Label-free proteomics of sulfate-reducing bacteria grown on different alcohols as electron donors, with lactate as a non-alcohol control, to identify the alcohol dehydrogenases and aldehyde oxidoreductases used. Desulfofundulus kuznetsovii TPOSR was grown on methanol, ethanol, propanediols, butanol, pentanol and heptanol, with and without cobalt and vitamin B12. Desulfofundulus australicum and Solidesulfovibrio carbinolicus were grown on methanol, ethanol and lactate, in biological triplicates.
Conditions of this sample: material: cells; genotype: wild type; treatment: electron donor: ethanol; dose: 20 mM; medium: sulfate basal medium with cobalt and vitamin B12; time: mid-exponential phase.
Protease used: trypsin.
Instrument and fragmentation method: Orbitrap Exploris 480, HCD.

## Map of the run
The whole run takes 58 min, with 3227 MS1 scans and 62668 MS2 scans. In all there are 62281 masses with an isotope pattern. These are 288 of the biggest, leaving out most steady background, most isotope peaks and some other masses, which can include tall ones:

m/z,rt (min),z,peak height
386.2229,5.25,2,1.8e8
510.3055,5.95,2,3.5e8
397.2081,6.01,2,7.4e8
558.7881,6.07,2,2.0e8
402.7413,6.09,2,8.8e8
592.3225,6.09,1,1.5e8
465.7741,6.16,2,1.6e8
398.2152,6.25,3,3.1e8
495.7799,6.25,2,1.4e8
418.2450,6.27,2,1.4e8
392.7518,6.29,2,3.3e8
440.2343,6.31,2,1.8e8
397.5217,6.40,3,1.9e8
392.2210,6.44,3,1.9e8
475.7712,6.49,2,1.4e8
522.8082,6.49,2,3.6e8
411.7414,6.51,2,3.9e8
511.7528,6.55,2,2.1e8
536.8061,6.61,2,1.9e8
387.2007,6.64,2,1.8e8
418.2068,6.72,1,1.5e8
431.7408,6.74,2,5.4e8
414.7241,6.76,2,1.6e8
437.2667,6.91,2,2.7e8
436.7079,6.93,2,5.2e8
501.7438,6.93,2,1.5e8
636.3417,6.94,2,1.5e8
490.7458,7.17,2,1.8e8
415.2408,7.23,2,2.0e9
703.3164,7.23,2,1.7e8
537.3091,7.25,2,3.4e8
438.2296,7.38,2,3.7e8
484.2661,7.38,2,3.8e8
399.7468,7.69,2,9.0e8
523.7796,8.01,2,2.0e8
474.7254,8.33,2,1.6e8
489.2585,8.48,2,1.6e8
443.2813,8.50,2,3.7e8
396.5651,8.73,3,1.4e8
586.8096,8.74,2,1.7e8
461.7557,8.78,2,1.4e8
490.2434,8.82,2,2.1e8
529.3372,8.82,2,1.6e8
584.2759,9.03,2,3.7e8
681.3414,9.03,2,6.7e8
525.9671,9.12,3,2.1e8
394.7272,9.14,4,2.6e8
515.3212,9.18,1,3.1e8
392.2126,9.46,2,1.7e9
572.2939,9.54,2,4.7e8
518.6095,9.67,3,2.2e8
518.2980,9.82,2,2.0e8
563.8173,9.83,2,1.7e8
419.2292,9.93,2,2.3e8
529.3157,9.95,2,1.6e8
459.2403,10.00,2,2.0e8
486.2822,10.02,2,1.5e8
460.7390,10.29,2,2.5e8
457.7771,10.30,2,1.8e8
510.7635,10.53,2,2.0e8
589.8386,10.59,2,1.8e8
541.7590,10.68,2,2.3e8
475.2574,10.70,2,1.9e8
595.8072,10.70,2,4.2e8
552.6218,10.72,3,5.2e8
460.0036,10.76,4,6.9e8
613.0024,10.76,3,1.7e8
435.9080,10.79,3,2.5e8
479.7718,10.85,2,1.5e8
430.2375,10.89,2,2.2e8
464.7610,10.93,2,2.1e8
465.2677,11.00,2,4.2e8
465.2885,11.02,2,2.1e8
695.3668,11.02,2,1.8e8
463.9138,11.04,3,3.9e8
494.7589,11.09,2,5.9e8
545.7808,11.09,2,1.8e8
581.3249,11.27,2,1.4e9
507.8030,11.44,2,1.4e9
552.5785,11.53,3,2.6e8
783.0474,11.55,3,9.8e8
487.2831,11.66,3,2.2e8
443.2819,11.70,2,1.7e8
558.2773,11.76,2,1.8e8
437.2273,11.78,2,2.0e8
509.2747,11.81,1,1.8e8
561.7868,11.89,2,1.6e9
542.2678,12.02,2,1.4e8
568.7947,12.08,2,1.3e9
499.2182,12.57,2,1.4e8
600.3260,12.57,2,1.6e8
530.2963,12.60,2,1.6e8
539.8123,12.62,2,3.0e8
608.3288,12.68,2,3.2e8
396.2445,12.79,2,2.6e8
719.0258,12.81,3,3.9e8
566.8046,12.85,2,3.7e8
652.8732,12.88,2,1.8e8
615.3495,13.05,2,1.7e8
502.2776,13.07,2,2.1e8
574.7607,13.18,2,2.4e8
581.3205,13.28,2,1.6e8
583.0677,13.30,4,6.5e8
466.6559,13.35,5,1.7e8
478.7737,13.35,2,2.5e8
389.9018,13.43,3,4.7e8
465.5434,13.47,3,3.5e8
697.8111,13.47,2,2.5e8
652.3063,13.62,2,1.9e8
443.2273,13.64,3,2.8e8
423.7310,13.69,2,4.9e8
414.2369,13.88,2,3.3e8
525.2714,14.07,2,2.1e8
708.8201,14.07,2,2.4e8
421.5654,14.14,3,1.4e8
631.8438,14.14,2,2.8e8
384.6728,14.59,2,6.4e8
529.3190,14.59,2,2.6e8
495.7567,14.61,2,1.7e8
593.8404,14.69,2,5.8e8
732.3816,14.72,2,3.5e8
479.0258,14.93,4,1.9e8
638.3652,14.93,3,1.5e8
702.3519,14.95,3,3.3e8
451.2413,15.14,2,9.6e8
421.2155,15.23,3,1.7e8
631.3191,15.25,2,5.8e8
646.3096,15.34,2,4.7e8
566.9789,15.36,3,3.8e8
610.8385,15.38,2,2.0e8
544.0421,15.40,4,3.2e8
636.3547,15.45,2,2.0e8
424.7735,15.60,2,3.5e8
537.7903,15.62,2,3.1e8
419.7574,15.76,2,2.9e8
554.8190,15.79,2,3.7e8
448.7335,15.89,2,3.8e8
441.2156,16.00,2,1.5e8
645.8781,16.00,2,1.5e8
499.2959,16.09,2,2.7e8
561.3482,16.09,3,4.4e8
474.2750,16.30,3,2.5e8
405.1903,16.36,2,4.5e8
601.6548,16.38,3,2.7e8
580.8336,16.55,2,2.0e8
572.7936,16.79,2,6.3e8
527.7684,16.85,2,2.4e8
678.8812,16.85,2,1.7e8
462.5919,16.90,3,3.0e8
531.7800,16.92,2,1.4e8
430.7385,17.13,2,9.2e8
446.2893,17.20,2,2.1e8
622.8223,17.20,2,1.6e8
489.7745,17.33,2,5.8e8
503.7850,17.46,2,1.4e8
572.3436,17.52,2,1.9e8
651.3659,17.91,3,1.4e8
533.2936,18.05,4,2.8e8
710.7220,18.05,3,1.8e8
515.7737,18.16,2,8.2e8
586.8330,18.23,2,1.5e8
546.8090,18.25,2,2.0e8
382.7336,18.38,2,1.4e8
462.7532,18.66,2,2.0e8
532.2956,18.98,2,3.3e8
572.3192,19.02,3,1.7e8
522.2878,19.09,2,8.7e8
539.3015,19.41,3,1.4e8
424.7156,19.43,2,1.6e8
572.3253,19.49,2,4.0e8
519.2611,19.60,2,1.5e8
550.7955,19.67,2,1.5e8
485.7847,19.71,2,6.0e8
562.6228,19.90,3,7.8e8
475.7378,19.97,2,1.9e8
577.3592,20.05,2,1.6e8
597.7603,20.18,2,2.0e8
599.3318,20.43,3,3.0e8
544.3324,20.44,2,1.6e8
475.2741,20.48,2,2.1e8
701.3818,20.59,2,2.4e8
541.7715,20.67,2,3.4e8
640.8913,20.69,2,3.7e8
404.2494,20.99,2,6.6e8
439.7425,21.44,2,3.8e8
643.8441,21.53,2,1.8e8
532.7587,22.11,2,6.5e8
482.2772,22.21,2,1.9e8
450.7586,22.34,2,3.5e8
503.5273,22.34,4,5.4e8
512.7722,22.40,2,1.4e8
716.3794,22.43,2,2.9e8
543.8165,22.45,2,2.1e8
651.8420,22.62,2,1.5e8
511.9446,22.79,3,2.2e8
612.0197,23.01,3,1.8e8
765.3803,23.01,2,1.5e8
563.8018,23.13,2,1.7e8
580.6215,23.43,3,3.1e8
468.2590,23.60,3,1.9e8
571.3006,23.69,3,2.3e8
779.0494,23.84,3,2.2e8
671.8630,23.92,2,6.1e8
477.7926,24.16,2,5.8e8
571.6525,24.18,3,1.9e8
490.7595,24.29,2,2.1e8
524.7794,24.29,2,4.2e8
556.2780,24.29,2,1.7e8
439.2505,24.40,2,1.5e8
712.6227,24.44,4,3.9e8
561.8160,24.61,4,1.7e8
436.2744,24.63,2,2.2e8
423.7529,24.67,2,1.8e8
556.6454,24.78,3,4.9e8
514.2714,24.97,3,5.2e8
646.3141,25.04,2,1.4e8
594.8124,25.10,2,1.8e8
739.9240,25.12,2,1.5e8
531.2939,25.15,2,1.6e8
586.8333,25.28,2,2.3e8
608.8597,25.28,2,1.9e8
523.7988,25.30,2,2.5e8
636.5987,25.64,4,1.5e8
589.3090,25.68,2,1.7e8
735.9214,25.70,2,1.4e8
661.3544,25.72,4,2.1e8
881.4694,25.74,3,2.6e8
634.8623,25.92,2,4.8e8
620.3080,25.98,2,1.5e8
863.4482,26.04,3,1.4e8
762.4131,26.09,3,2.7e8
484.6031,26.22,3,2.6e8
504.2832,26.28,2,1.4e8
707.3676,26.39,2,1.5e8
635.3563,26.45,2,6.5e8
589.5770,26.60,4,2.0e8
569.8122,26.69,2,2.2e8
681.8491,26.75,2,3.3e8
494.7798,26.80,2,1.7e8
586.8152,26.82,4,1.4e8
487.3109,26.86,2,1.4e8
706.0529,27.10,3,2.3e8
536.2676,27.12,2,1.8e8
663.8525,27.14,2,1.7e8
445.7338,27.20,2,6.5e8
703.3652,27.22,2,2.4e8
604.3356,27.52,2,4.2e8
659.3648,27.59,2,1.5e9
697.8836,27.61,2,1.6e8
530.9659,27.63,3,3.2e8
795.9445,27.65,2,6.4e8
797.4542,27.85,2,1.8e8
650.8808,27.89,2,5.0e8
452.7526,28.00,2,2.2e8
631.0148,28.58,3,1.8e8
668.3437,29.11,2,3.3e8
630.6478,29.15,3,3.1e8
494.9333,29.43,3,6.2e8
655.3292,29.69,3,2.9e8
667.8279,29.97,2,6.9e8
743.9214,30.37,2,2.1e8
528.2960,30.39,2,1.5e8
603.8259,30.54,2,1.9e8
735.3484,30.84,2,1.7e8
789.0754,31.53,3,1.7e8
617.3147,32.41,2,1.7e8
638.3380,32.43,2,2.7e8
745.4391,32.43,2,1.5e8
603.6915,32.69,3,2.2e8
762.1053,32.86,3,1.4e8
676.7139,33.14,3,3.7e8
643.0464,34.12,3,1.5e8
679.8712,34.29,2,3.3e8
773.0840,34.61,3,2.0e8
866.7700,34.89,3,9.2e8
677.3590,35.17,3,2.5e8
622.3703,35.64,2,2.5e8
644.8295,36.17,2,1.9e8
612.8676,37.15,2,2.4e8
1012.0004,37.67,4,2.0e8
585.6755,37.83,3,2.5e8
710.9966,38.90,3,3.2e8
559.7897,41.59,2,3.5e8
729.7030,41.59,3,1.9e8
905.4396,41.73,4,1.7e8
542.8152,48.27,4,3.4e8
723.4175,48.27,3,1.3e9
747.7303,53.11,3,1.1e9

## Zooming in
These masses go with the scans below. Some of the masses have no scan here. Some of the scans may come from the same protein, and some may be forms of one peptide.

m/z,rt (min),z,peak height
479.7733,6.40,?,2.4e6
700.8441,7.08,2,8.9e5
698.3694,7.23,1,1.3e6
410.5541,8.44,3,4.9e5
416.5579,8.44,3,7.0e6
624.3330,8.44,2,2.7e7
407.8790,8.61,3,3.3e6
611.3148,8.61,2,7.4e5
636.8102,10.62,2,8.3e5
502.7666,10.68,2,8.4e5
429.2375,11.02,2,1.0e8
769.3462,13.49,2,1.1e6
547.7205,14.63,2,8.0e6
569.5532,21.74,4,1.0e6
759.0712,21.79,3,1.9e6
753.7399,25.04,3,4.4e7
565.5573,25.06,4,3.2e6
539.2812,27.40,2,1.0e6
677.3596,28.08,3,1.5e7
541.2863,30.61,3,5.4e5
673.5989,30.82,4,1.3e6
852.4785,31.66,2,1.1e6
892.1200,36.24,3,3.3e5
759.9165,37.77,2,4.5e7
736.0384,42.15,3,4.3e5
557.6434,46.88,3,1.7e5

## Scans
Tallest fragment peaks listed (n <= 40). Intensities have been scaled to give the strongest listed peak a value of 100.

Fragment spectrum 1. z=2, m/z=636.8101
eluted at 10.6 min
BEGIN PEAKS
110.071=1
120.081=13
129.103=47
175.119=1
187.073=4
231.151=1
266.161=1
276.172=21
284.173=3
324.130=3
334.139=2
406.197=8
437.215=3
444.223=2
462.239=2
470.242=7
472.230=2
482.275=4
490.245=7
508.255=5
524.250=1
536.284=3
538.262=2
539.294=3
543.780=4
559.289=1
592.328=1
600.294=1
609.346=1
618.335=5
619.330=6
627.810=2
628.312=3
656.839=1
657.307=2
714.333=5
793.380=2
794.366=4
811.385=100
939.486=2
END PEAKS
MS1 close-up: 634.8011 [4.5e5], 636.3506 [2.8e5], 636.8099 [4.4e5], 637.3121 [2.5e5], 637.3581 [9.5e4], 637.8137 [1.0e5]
Best candidate: no reliable match

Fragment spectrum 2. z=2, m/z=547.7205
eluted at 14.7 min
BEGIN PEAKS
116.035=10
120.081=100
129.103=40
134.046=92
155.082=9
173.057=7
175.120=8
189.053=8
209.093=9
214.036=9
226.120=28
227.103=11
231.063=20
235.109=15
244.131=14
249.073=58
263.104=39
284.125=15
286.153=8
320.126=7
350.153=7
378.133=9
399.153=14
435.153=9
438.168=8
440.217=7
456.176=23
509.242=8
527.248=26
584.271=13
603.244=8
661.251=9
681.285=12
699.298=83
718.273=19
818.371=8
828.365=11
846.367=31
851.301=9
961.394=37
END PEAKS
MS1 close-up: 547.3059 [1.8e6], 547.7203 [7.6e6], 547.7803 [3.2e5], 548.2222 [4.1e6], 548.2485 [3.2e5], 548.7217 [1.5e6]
Best candidate: DKGPEGDFDD
Confidence: fairly confident
Explained peaks:
y1-H2O	116.035
F immonium	120.081
y1	134.046
int. GP	155.082
int. GD	173.057
b2-H2O	226.120
b2-NH3	227.103
y2-H2O	231.063
int. DF-CO	235.109
b2	244.131
y2	249.073
int. DF	263.104
b3-NH3	284.125
int. GDF	320.126
b7^2	350.153
y3-H2O	378.133
int. PEGD	399.153
int. GDFD	435.153
b5-H2O	509.242
b5	527.248
b6	584.271
int. PEGDFD	661.251
b7-H2O	681.285
b7	699.298
a8	818.371
b8-H2O	828.365
b8	846.367
b9	961.394

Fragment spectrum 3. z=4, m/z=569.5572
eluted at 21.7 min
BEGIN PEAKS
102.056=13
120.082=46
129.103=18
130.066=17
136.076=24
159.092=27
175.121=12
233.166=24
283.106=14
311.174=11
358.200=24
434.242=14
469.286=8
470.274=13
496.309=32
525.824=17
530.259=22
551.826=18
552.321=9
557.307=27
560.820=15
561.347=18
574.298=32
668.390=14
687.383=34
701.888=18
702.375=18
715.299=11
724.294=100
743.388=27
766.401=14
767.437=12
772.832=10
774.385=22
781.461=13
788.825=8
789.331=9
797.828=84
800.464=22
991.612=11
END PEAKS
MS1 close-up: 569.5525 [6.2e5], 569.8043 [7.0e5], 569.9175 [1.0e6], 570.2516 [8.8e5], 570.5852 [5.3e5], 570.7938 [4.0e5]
Best candidate: TKTDM(ox)TAFNQALAVGRPPNVK
Confidence: tentative
Explained peaks:
F immonium	120.082
y1-H2O	129.103
y9^2	469.286
y10^2	525.824
y11^2	561.347
y7	767.437
b15-H2O^2	774.385

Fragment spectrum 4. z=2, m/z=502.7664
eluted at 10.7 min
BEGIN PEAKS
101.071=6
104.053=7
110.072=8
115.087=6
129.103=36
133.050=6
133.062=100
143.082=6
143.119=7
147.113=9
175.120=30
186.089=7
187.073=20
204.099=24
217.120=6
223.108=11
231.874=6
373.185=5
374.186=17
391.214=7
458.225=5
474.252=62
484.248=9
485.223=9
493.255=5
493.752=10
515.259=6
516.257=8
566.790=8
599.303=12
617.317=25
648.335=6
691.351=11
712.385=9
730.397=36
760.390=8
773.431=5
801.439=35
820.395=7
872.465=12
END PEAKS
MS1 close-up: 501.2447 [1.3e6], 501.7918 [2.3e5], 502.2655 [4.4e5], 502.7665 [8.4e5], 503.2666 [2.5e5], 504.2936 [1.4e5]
Best candidate: KGQAMTIAAN
Confidence: confident
Explained peaks:
Q immonium	101.071
M immonium	104.053
int. AA-CO	115.087
y1	133.062
int. AA	143.082
y2-H2O	186.089
y2-NH3	187.073
y2	204.099
precursor-H2O^2	493.752
b5	516.257
b6-H2O	599.303
b6	617.317
y7	691.351
b7-H2O	712.385
b7	730.397
b8	801.439
b9	872.465

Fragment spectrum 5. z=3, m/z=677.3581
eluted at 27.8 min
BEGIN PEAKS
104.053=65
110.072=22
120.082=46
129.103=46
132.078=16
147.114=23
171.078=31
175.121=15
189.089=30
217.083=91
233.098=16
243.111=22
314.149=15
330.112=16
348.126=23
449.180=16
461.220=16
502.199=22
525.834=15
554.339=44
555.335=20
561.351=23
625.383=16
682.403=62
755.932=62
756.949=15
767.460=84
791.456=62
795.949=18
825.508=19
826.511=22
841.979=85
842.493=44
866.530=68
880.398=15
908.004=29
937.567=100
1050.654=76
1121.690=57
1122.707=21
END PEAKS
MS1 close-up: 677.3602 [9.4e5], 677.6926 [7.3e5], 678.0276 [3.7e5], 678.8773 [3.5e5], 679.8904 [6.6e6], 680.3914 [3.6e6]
Best candidate: TDMTAFNQALAVGRPPNVK
Confidence: confident
Explained peaks:
M immonium	104.053
F immonium	120.082
y1-H2O	129.103
y1	147.114
a2	189.089
b2	217.083
int. MT	233.098
int. NQ	243.111
int. NQA	314.149
b3-H2O	330.112
b3	348.126
b4	449.180
int. AFNQ	461.220
b5-H2O	502.199
y10^2	525.834
y5	554.339
y11^2	561.351
y12^2	625.383
y13^2	682.403
y14^2	755.932
y7	767.460
y15^2	791.456
y16^2	841.979
y8	866.530
y9	937.567
y10	1050.654
y11	1121.690

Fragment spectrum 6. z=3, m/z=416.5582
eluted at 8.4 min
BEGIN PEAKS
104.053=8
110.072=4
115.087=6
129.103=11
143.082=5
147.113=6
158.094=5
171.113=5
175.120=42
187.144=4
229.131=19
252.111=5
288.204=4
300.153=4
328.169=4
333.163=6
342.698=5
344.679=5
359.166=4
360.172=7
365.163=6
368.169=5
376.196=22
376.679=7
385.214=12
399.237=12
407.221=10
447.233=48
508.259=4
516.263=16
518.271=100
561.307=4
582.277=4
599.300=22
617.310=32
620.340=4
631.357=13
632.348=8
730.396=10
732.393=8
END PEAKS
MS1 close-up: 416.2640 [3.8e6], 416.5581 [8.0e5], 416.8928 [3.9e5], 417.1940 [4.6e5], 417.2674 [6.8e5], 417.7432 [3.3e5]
Compared with scan 4, the neutral mass is about 243.13 Da heavier. The peaks in common include that scan's b5, b6 and b7. Shifted by that mass: scan 4's y1 to 376.196 (y3 here), y2 to 447.233 (y4 here).
Best candidate: KGQAMTIAANSR
Confidence: confident
Explained peaks:
M immonium	104.053
int. AA-CO	115.087
int. AA	143.082
y1-NH3	158.094
y1	175.120
b6-H2O^2	300.153
y3-NH3	359.166
y3	376.196
y4	447.233
b5	516.263
y5	518.271
b6-H2O	599.300
b6	617.310
y6	631.357
b7	730.396

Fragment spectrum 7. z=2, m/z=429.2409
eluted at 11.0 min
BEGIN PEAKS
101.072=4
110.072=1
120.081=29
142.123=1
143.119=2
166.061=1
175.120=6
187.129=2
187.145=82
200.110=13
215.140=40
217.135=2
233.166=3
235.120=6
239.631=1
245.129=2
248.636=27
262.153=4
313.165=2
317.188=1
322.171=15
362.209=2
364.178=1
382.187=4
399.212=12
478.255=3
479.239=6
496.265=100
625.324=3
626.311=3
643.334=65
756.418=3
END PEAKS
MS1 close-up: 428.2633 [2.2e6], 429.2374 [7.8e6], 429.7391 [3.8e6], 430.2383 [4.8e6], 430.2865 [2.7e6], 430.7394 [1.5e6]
Best candidate: TLFPHSR
Confidence: fairly confident
Explained peaks:
H immonium	110.072
F immonium	120.081
y1	175.120
a2	187.145
b2	215.140
int. FP-CO	217.135
int. PH	235.120
y4-H2O^2	239.631
int. FP	245.129
y4^2	248.636
y2	262.153
y5-H2O^2	313.165
y5^2	322.171
b3	362.209
y3-NH3	382.187
y3	399.212
y4-H2O	478.255
y4-NH3	479.239
y4	496.265
y5-H2O	625.324
y5-NH3	626.311
y5	643.334
y6	756.418

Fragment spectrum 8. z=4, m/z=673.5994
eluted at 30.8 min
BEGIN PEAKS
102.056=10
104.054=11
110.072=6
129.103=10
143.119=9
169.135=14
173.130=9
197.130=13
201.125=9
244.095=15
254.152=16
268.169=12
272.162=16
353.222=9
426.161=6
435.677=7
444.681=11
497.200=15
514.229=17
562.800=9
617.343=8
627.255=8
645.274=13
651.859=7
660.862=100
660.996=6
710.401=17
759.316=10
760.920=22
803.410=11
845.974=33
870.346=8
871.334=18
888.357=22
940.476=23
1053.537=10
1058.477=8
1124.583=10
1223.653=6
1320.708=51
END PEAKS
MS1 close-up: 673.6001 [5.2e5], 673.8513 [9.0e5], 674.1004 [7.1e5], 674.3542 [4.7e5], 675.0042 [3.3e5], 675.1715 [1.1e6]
Best candidate: QADQAMNELGITVPVAIHADHYGIK
Confidence: confident
Explained peaks:
E immonium	102.056
M immonium	104.054
H immonium	110.072
y1-H2O	129.103
int. VP-CO	169.135
int. TV-CO	173.130
int. VP	197.130
int. TV	201.125
int. DQ	244.095
int. GIT-H2O	254.152
int. PVA	268.169
int. GIT	272.162
b4-NH3	426.161
b5-NH3	497.200
b5	514.229
y10^2	562.800
y5	617.343
b6-H2O	627.255
b6	645.274
y12-H2O^2	651.859
y12^2	660.862
y13^2	710.401
b7	759.316
y14^2	760.920
y7	803.410
y16^2	845.974
b8-H2O	870.346
b8-NH3	871.334
b8	888.357
y8	940.476
y9	1053.537
b10	1058.477
y10	1124.583
y11	1223.653
y12	1320.708

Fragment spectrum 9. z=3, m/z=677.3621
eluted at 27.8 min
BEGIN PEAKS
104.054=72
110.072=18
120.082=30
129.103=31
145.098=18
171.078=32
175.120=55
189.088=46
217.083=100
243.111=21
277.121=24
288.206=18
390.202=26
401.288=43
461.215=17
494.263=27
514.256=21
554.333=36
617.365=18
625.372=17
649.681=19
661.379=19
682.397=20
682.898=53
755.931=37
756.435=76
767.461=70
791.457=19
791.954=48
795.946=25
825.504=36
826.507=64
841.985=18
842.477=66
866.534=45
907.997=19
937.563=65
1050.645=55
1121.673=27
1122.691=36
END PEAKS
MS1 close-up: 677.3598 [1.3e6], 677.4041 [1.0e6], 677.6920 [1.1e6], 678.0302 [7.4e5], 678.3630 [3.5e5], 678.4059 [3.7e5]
Same precursor as scan 5 and at about the same time. Recurring here: scan 5's y9, y10, y11, y12^2, y13^2, y14^2, y15^2 and y16^2.
Best candidate: TDMTAFNQALAVGRPPNVK
Confidence: confident
Explained peaks:
M immonium	104.054
F immonium	120.082
y1-H2O	129.103
a2	189.088
b2	217.083
int. NQ	243.111
int. AFNQ	461.215
y5	554.333
y12^2	625.372
y13^2	682.397
y14^2	755.931
y7	767.461
y15^2	791.457
y16^2	841.985
y8	866.534
y9	937.563
y10	1050.645
y11	1121.673

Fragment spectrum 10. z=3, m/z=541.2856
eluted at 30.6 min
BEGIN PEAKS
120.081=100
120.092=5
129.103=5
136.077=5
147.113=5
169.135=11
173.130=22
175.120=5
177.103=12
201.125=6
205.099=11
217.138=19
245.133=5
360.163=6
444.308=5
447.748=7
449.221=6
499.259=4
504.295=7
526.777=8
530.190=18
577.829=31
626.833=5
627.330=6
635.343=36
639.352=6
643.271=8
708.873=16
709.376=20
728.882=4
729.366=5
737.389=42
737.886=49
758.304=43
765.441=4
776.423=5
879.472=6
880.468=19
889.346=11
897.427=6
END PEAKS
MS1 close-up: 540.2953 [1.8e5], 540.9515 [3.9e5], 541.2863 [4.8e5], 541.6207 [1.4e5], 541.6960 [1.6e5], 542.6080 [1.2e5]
Best candidate: FGFDFITHPDRLR selected as M+1
Confidence: confident
Explained peaks:
F immonium	120.081
y1	175.120
a2	177.103
b2	205.099
y3	444.308
y7^2	447.748
y8^2	504.295
y9^2	577.829
y10-NH3^2	626.833
y10-NH3^2+i	627.330
y10^2	635.343
y11^2	708.873
y11^2+i	709.376
y12-NH3^2	728.882
y12^2	737.389
y12^2+i	737.886
y6-NH3	776.423

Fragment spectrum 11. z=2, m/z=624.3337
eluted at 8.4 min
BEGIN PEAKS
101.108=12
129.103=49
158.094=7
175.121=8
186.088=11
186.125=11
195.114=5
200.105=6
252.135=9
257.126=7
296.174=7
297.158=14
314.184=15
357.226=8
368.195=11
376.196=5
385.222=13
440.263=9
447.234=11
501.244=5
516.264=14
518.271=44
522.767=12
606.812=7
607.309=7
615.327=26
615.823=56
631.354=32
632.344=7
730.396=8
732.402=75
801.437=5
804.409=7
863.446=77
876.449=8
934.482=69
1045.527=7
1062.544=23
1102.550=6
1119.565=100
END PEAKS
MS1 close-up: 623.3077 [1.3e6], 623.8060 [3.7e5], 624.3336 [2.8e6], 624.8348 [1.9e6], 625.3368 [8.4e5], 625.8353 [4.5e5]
Same neutral mass as scan 6, in a different charge state and at about the same time. Recurring here: scan 6's b5, b7, y1, y3, y4, y5 and y6.
Best candidate: KGQAMTIAANSR
Confidence: confident
Explained peaks:
a1	101.108
y1-NH3	158.094
y1	175.121
int. GQ	186.088
b2	186.125
int. QA	200.105
int. GQA	257.126
b3-H2O	296.174
b3-NH3	297.158
b3	314.184
a4	357.226
b4-NH3	368.195
y3	376.196
b4	385.222
y4	447.234
y5-NH3	501.244
b5	516.264
y5	518.271
y10-H2O^2	522.767
precursor-H2O^2	615.327
precursor-NH3^2	615.823
y6	631.354
b7	730.396
y7	732.402
b8	801.437
y8	863.446
y9	934.482
y10	1062.544
y11	1119.565

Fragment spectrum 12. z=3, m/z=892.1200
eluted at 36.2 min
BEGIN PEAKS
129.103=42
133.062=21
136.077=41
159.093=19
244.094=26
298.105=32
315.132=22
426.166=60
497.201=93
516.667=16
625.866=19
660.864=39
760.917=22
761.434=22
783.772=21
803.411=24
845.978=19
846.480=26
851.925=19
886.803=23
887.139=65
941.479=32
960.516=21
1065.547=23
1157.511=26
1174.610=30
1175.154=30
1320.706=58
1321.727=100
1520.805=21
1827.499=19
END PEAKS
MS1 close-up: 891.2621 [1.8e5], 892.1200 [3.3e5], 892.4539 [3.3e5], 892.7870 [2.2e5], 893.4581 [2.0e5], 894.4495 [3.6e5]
Compared with scan 8, this peptide measures about 17.03 Da lighter. The peaks in common include that scan's y7, y12, y12^2, y14^2 and y16^2. Shifted by that mass: that scan's b5 to 497.201.
Best candidate: (pyro)-QADQAMNELGITVPVAIHADHYGIK
Confidence: fairly confident
Explained peaks:
y1-H2O	129.103
Y immonium	136.077
b3	298.105
int. ADQ	315.132
b4	426.166
b5	497.201
y12^2	660.864
y14^2	760.917
y7	803.411
y16^2	845.978
y16^2+i	846.480
y12	1320.706
y14	1520.805

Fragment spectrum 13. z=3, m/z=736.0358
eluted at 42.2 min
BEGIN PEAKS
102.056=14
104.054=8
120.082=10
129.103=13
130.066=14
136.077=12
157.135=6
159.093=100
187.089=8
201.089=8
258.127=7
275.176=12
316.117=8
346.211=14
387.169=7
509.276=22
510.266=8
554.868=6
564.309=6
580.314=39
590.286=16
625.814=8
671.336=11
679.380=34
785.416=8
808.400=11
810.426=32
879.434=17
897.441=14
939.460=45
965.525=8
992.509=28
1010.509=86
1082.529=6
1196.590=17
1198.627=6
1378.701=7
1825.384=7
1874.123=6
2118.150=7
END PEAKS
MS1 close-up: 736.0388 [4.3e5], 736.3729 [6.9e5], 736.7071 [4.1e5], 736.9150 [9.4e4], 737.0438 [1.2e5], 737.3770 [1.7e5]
Best candidate: EPGKGLDEALWAEMVAYAGAK
Confidence: confident
Explained peaks:
a1	102.056
M immonium	104.054
y1-H2O	129.103
Y immonium	136.077
W immonium	159.093
int. EA	201.089
int. WA	258.127
y3	275.176
int. DEA	316.117
y4	346.211
int. WAE	387.169
y5	509.276
b6-H2O	564.309
y6	580.314
b11-NH3^2	590.286
b12-NH3^2	625.814
y7	679.380
b8-H2O	808.400
y8	810.426
b9-H2O	879.434
b9	897.441
y9	939.460
b10-H2O	992.509
b10	1010.509
b11	1196.590
b13-H2O	1378.701

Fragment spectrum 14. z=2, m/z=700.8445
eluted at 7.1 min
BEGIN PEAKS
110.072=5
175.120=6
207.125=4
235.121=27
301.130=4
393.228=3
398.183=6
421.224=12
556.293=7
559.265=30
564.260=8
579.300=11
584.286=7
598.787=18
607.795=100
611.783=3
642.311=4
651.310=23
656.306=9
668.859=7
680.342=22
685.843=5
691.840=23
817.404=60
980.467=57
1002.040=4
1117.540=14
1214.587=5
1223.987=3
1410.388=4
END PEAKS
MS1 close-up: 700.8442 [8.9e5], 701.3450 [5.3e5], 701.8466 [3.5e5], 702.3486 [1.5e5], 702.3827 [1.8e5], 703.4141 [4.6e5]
Best candidate: VSPHYHTATMTR
Confidence: confident
Explained peaks:
H immonium	110.072
y1	175.120
int. PH-CO	207.125
int. PH	235.121
int. HY	301.130
a4	393.228
int. PHY	398.183
b4	421.224
a5	556.293
y9^2	559.265
y5	579.300
b5	584.286
y10-H2O^2	598.787
y10^2	607.795
y11-H2O^2	642.311
y11^2	651.310
y6	680.342
precursor-H2O^2	691.840
y7	817.404
y8	980.467
y9	1117.540
y10	1214.587

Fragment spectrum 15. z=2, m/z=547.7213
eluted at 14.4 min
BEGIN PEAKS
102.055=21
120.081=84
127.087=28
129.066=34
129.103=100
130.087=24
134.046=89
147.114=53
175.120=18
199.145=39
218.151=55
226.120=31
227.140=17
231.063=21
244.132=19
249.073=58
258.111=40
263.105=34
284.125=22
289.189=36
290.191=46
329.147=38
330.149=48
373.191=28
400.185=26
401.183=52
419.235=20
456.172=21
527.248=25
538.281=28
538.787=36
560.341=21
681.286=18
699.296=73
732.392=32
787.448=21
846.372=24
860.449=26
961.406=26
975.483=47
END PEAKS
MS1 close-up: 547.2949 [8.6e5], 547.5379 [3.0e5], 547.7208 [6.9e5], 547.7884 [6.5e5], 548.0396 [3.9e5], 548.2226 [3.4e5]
The same precursor as scan 2 and at about the same time. The peaks in common include scan 2's b2, b5, b7, b8, b9, y1 and y2.
Best candidate: DKGPEGDFDD
Confidence: fairly confident
Explained peaks:
E immonium	102.055
F immonium	120.081
y1	134.046
b2-H2O	226.120
y2-H2O	231.063
b2	244.132
y2	249.073
b3-NH3	284.125
b5	527.248
b7-H2O	681.286
b7	699.296
b8	846.372
b9	961.406

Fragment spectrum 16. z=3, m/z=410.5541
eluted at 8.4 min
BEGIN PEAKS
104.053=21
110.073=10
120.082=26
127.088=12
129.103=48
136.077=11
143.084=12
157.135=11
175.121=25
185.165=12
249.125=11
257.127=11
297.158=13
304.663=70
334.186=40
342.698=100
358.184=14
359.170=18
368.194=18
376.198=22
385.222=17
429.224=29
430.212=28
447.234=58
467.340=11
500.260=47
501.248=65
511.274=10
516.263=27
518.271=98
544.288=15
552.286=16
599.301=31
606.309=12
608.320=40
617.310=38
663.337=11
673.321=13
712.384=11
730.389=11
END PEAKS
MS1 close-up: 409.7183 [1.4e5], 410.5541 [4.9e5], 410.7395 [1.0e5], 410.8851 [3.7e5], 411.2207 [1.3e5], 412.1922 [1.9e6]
Best candidate: unidentified

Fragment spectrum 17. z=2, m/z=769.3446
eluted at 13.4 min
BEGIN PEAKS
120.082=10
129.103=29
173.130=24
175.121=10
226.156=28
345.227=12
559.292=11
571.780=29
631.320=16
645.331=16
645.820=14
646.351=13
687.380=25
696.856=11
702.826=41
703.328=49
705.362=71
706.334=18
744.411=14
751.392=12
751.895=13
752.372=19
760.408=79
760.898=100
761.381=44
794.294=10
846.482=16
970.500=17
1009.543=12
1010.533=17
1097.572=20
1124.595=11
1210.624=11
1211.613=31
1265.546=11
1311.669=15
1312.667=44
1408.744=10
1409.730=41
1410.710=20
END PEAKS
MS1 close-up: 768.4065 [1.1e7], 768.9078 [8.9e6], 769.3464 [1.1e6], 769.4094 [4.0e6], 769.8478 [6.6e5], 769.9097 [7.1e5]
Against scan 2, this peptide measures about 443.25 Da heavier. Shifted by that mass, divided by the ion's charge: scan 2's b2 to 687.380 (b6 here), b5 to 970.500 (b9 here), b7^2 to 571.780 (b11^2 here).
Best candidate: SLSRDKGPEGDFDD
Confidence: fairly confident
Explained peaks:
F immonium	120.082
a2	173.130
b5	559.292
b11^2	571.780
b6	687.380
b13^2	702.826
b13^2+i	703.328
b7	744.411
y7	794.294
b9	970.500

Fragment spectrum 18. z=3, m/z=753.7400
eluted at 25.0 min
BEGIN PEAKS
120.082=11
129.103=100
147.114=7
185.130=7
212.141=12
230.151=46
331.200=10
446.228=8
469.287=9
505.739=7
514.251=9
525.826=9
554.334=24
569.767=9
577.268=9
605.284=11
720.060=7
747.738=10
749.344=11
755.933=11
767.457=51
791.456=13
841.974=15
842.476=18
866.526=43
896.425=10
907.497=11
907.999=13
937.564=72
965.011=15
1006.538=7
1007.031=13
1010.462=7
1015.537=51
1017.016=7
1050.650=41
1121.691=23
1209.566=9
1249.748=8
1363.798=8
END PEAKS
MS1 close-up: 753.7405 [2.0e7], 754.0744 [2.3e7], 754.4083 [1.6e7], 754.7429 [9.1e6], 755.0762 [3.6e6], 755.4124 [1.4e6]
Relative to scan 9, this peptide measures about 229.13 Da heavier. Recurring here: that scan's y7, y8, y9, y10, y11, y14^2, y15^2 and y16^2.
Best candidate: TKTDMTAFNQALAVGRPPNVK
Confidence: confident
Explained peaks:
F immonium	120.082
y1-H2O	129.103
y1	147.114
int. AL	185.130
b2-H2O	212.141
b2	230.151
b3	331.200
b4	446.228
y9^2	469.287
b9^2	505.739
y10^2	525.826
y5	554.334
b10^2	569.767
b5	577.268
b11^2	605.284
y20^3	720.060
precursor-H2O^3	747.738
y14^2	755.933
y7	767.457
y15^2	791.456
y16^2	841.974
y16^2+i	842.476
y8	866.526
b8	896.425
y17^2	907.497
y17^2+i	907.999
y9	937.564
y18^2	965.011
y19-H2O^2	1006.538
y19-NH3^2	1007.031
b9	1010.462
y19^2	1015.537
y10	1050.650
y11	1121.691
b11	1209.566
y12	1249.748
y13	1363.798

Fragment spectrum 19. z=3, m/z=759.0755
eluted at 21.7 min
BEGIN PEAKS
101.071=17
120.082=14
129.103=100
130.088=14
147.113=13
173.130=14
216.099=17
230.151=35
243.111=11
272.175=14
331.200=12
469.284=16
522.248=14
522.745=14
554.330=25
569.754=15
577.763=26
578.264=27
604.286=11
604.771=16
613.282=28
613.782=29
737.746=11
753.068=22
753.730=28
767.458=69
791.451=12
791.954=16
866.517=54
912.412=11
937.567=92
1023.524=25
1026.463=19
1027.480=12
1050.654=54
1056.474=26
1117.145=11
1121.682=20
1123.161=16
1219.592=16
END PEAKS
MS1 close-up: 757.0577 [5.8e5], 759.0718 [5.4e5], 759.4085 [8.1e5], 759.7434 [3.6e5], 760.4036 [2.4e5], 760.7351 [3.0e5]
Compared with scan 18, the neutral mass is about 16.01 Da heavier. Recurring here: that scan's y5, y7, y8, y9, y9^2, y10, y11 and y15^2. Shifted by that mass, divided by the ion's charge: scan 18's b8 to 912.412, b9 to 1026.463, b10^2 to 577.763, b11^2 to 613.282, y19^2 to 1023.524.
Best candidate: TKTDM(ox)TAFNQALAVGRPPNVK
Confidence: confident
Explained peaks:
Q immonium	101.071
F immonium	120.082
y1-H2O	129.103
y1-NH3	130.088
y1	147.113
b2	230.151
int. NQ	243.111
b3	331.200
y9^2	469.284
y5	554.330
b10^2	577.763
b10^2+i	578.264
b11-H2O^2	604.286
b11-NH3^2	604.771
b11^2	613.282
b11^2+i	613.782
precursor-H2O^3	753.068
y7	767.458
y15^2	791.451
y15^2+i	791.954
y8	866.517
b8	912.412
y9	937.567
y19^2	1023.524
b9	1026.463
y10	1050.654
y11	1121.682

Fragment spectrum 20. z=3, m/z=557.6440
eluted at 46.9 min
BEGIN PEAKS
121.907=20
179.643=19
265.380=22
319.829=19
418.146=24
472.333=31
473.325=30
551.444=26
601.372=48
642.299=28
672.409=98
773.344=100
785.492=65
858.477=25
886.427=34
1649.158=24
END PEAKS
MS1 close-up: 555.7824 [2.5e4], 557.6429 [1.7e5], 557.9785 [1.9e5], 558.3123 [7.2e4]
Best candidate: SRPDWMILAELLAR
Confidence: fairly confident
Explained peaks:
y5	601.372
b5	642.299
y6	672.409
b6	773.344
y7	785.492
b7	886.427

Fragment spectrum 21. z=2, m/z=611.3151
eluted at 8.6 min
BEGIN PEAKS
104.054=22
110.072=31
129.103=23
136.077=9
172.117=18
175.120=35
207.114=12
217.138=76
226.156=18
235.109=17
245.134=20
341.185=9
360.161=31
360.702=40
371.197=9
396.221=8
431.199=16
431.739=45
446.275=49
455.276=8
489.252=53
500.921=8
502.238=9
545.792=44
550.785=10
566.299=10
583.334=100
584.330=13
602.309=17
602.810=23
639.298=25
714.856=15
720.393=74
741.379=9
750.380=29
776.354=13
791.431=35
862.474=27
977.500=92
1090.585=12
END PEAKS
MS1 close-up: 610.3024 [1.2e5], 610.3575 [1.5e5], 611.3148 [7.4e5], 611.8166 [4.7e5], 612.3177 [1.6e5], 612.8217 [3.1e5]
Best candidate: MLDAAHHGTLR
Confidence: confident
Explained peaks:
M immonium	104.054
H immonium	110.072
y1	175.120
a2	217.138
b2	245.134
b3	360.161
y6^2	360.702
int. LDAA	371.197
y7^2	396.221
b4	431.199
y8^2	431.739
y4	446.275
y9^2	489.252
b5	502.238
y10^2	545.792
y5	583.334
precursor-H2O^2	602.309
precursor-NH3^2	602.810
b6	639.298
y6	720.393
b7	776.354
y7	791.431
y8	862.474
y9	977.500
y10	1090.585

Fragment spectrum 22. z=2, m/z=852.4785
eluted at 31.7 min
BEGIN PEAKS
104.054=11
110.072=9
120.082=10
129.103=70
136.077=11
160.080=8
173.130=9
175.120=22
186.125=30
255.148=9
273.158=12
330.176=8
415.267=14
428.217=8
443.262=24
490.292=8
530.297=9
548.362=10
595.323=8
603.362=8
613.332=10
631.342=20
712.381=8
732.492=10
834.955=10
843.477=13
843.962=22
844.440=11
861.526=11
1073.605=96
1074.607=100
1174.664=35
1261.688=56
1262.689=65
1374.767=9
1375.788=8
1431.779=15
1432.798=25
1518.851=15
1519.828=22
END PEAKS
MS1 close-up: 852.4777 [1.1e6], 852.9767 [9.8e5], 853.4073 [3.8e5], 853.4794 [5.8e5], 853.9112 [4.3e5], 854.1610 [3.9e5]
Best candidate: GKSGLSTPDEALFLIR
Confidence: confident
Explained peaks:
F immonium	120.082
y1	175.120
b2	186.125
b3-H2O	255.148
b3	273.158
b4	330.176
a5	415.267
b5	443.262
b6	530.297
y4	548.362
b7-H2O	613.332
b7	631.342
y6	732.492
precursor-H2O^2	843.477
precursor-NH3^2	843.962
y7	861.526
y9	1073.605
y9+i	1074.607
y10	1174.664
y11	1261.688
y11+i	1262.689
y12	1374.767
y13	1431.779
y14	1518.851

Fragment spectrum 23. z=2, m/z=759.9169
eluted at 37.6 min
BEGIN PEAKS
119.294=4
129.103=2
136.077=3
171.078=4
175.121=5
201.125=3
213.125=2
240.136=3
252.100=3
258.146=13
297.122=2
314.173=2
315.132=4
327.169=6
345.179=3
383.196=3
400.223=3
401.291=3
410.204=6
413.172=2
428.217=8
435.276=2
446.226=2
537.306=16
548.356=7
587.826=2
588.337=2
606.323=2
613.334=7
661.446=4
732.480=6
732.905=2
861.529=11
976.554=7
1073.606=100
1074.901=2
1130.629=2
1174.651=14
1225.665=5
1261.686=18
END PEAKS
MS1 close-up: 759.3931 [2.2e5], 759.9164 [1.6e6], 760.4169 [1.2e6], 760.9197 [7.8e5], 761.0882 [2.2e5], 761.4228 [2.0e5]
Relative to scan 22, this peptide measures about 185.12 Da lighter. The peaks in common include scan 22's y1, y4, y6, y7, y9, y10 and y11. Moved by the same mass: that scan's b5 to 258.146 (b3 here), b6 to 345.179 (b4 here), b7 to 446.226 (b5 here).
Best candidate: SGLSTPDEALFLIR
Confidence: confident
Explained peaks:
y1	175.121
int. LS	201.125
b3-H2O	240.136
b3	258.146
int. EAL	314.173
b4-H2O	327.169
b4	345.179
y3	401.291
int. PDEA	413.172
b5-H2O	428.217
b5	446.226
y9^2	537.306
y4	548.356
y10^2	587.826
y5	661.446
y6	732.480
y7	861.529
y8	976.554
y9	1073.606
y10	1174.651
y11	1261.686

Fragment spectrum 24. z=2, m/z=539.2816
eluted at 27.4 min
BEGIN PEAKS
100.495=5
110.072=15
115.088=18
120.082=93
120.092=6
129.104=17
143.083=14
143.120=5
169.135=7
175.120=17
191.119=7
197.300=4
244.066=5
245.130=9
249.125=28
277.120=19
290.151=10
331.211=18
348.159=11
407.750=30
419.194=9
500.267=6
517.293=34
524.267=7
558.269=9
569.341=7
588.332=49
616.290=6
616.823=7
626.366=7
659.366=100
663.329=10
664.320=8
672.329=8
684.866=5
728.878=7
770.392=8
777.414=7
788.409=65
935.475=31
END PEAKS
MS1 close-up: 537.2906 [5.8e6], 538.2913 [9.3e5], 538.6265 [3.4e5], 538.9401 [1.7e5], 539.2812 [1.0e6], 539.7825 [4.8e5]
Best candidate: AAFEAAWGVR
Confidence: confident
Explained peaks:
a2	115.088
F immonium	120.082
b2	143.083
y1	175.120
int. FE-CO	249.125
int. FE	277.120
b3	290.151
y3	331.211
int. AFE	348.159
b4	419.194
y4-NH3	500.267
y4	517.293
y5	588.332
y6	659.366
y7-H2O	770.392
y7	788.409
y8	935.475

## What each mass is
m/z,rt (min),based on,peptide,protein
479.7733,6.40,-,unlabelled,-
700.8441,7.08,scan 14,VSPHYHTATMTR,Formate dehydrogenase subunit alpha (A0A4P6HLK1)
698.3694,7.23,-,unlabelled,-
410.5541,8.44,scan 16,unlabelled,-
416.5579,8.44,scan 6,KGQAMTIAANSR,Ketose-bisphosphate aldolase (A0A4P6HPT9)
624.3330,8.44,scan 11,KGQAMTIAANSR,Ketose-bisphosphate aldolase (A0A4P6HPT9)
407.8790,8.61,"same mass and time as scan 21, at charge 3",MLDAAHHGTLR,Formate dehydrogenase subunit alpha (A0A4P6HLK1)
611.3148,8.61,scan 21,MLDAAHHGTLR,Formate dehydrogenase subunit alpha (A0A4P6HLK1)
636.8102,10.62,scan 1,unlabelled,-
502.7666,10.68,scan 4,KGQAMTIAAN,Ketose-bisphosphate aldolase (A0A4P6HPT9)
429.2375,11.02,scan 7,TLFPHSR,Ketose-bisphosphate aldolase (A0A4P6HPT9)
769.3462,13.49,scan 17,SLSRDKGPEGDFDD,Ketose-bisphosphate aldolase (A0A4P6HPT9)
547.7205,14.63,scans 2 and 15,DKGPEGDFDD,Ketose-bisphosphate aldolase (A0A4P6HPT9)
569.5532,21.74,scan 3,TKTDM(ox)TAFNQALAVGRPPNVK (uncertain),"Ketose-bisphosphate aldolase (A0A4P6HPT9), if the peptide is right"
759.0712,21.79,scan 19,TKTDM(ox)TAFNQALAVGRPPNVK,Ketose-bisphosphate aldolase (A0A4P6HPT9)
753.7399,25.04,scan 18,TKTDMTAFNQALAVGRPPNVK,Ketose-bisphosphate aldolase (A0A4P6HPT9)
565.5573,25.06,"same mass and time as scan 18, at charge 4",TKTDMTAFNQALAVGRPPNVK,Ketose-bisphosphate aldolase (A0A4P6HPT9)
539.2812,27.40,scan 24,AAFEAAWGVR,Formate dehydrogenase subunit alpha (A0A4P6HLK1)
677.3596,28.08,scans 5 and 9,TDMTAFNQALAVGRPPNVK,Ketose-bisphosphate aldolase (A0A4P6HPT9)
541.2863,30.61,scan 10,FGFDFITHPDRLR selected as M+1,Formate dehydrogenase subunit alpha (A0A4P6HLK1)
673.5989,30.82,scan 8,QADQAMNELGITVPVAIHADHYGIK,Ketose-bisphosphate aldolase (A0A4P6HPT9)
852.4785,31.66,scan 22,GKSGLSTPDEALFLIR,Ketose-bisphosphate aldolase (A0A4P6HPT9)
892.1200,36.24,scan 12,(pyro)-QADQAMNELGITVPVAIHADHYGIK,Ketose-bisphosphate aldolase (A0A4P6HPT9)
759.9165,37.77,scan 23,SGLSTPDEALFLIR,Ketose-bisphosphate aldolase (A0A4P6HPT9)
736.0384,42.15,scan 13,EPGKGLDEALWAEMVAYAGAK,Ketose-bisphosphate aldolase (A0A4P6HPT9)
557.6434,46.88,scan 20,SRPDWMILAELLAR,Formate dehydrogenase subunit alpha (A0A4P6HLK1)

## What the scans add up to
- Scans 2, 4, 5, 6, 7, 8, 9, 11, 12, 13, 15, 17, 18, 19, 22 and 23: 11 peptides of Ketose-bisphosphate aldolase (C3Y92_19605, A0A4P6HPT9, Solidesulfovibrio carbinolicus). These scans cover residues 2-29, 45-56, 97-121, 182-197, 302-322 and 412-425 of its 425 residues. Scan 3 may belong here too.
- Scans 10, 14, 20, 21 and 24: 5 peptides of Formate dehydrogenase subunit alpha (C3Y92_01365, A0A4P6HLK1, Solidesulfovibrio carbinolicus). These scans cover residues 48-60, 361-370, 382-392, 471-484 and 573-584 of its 705 residues.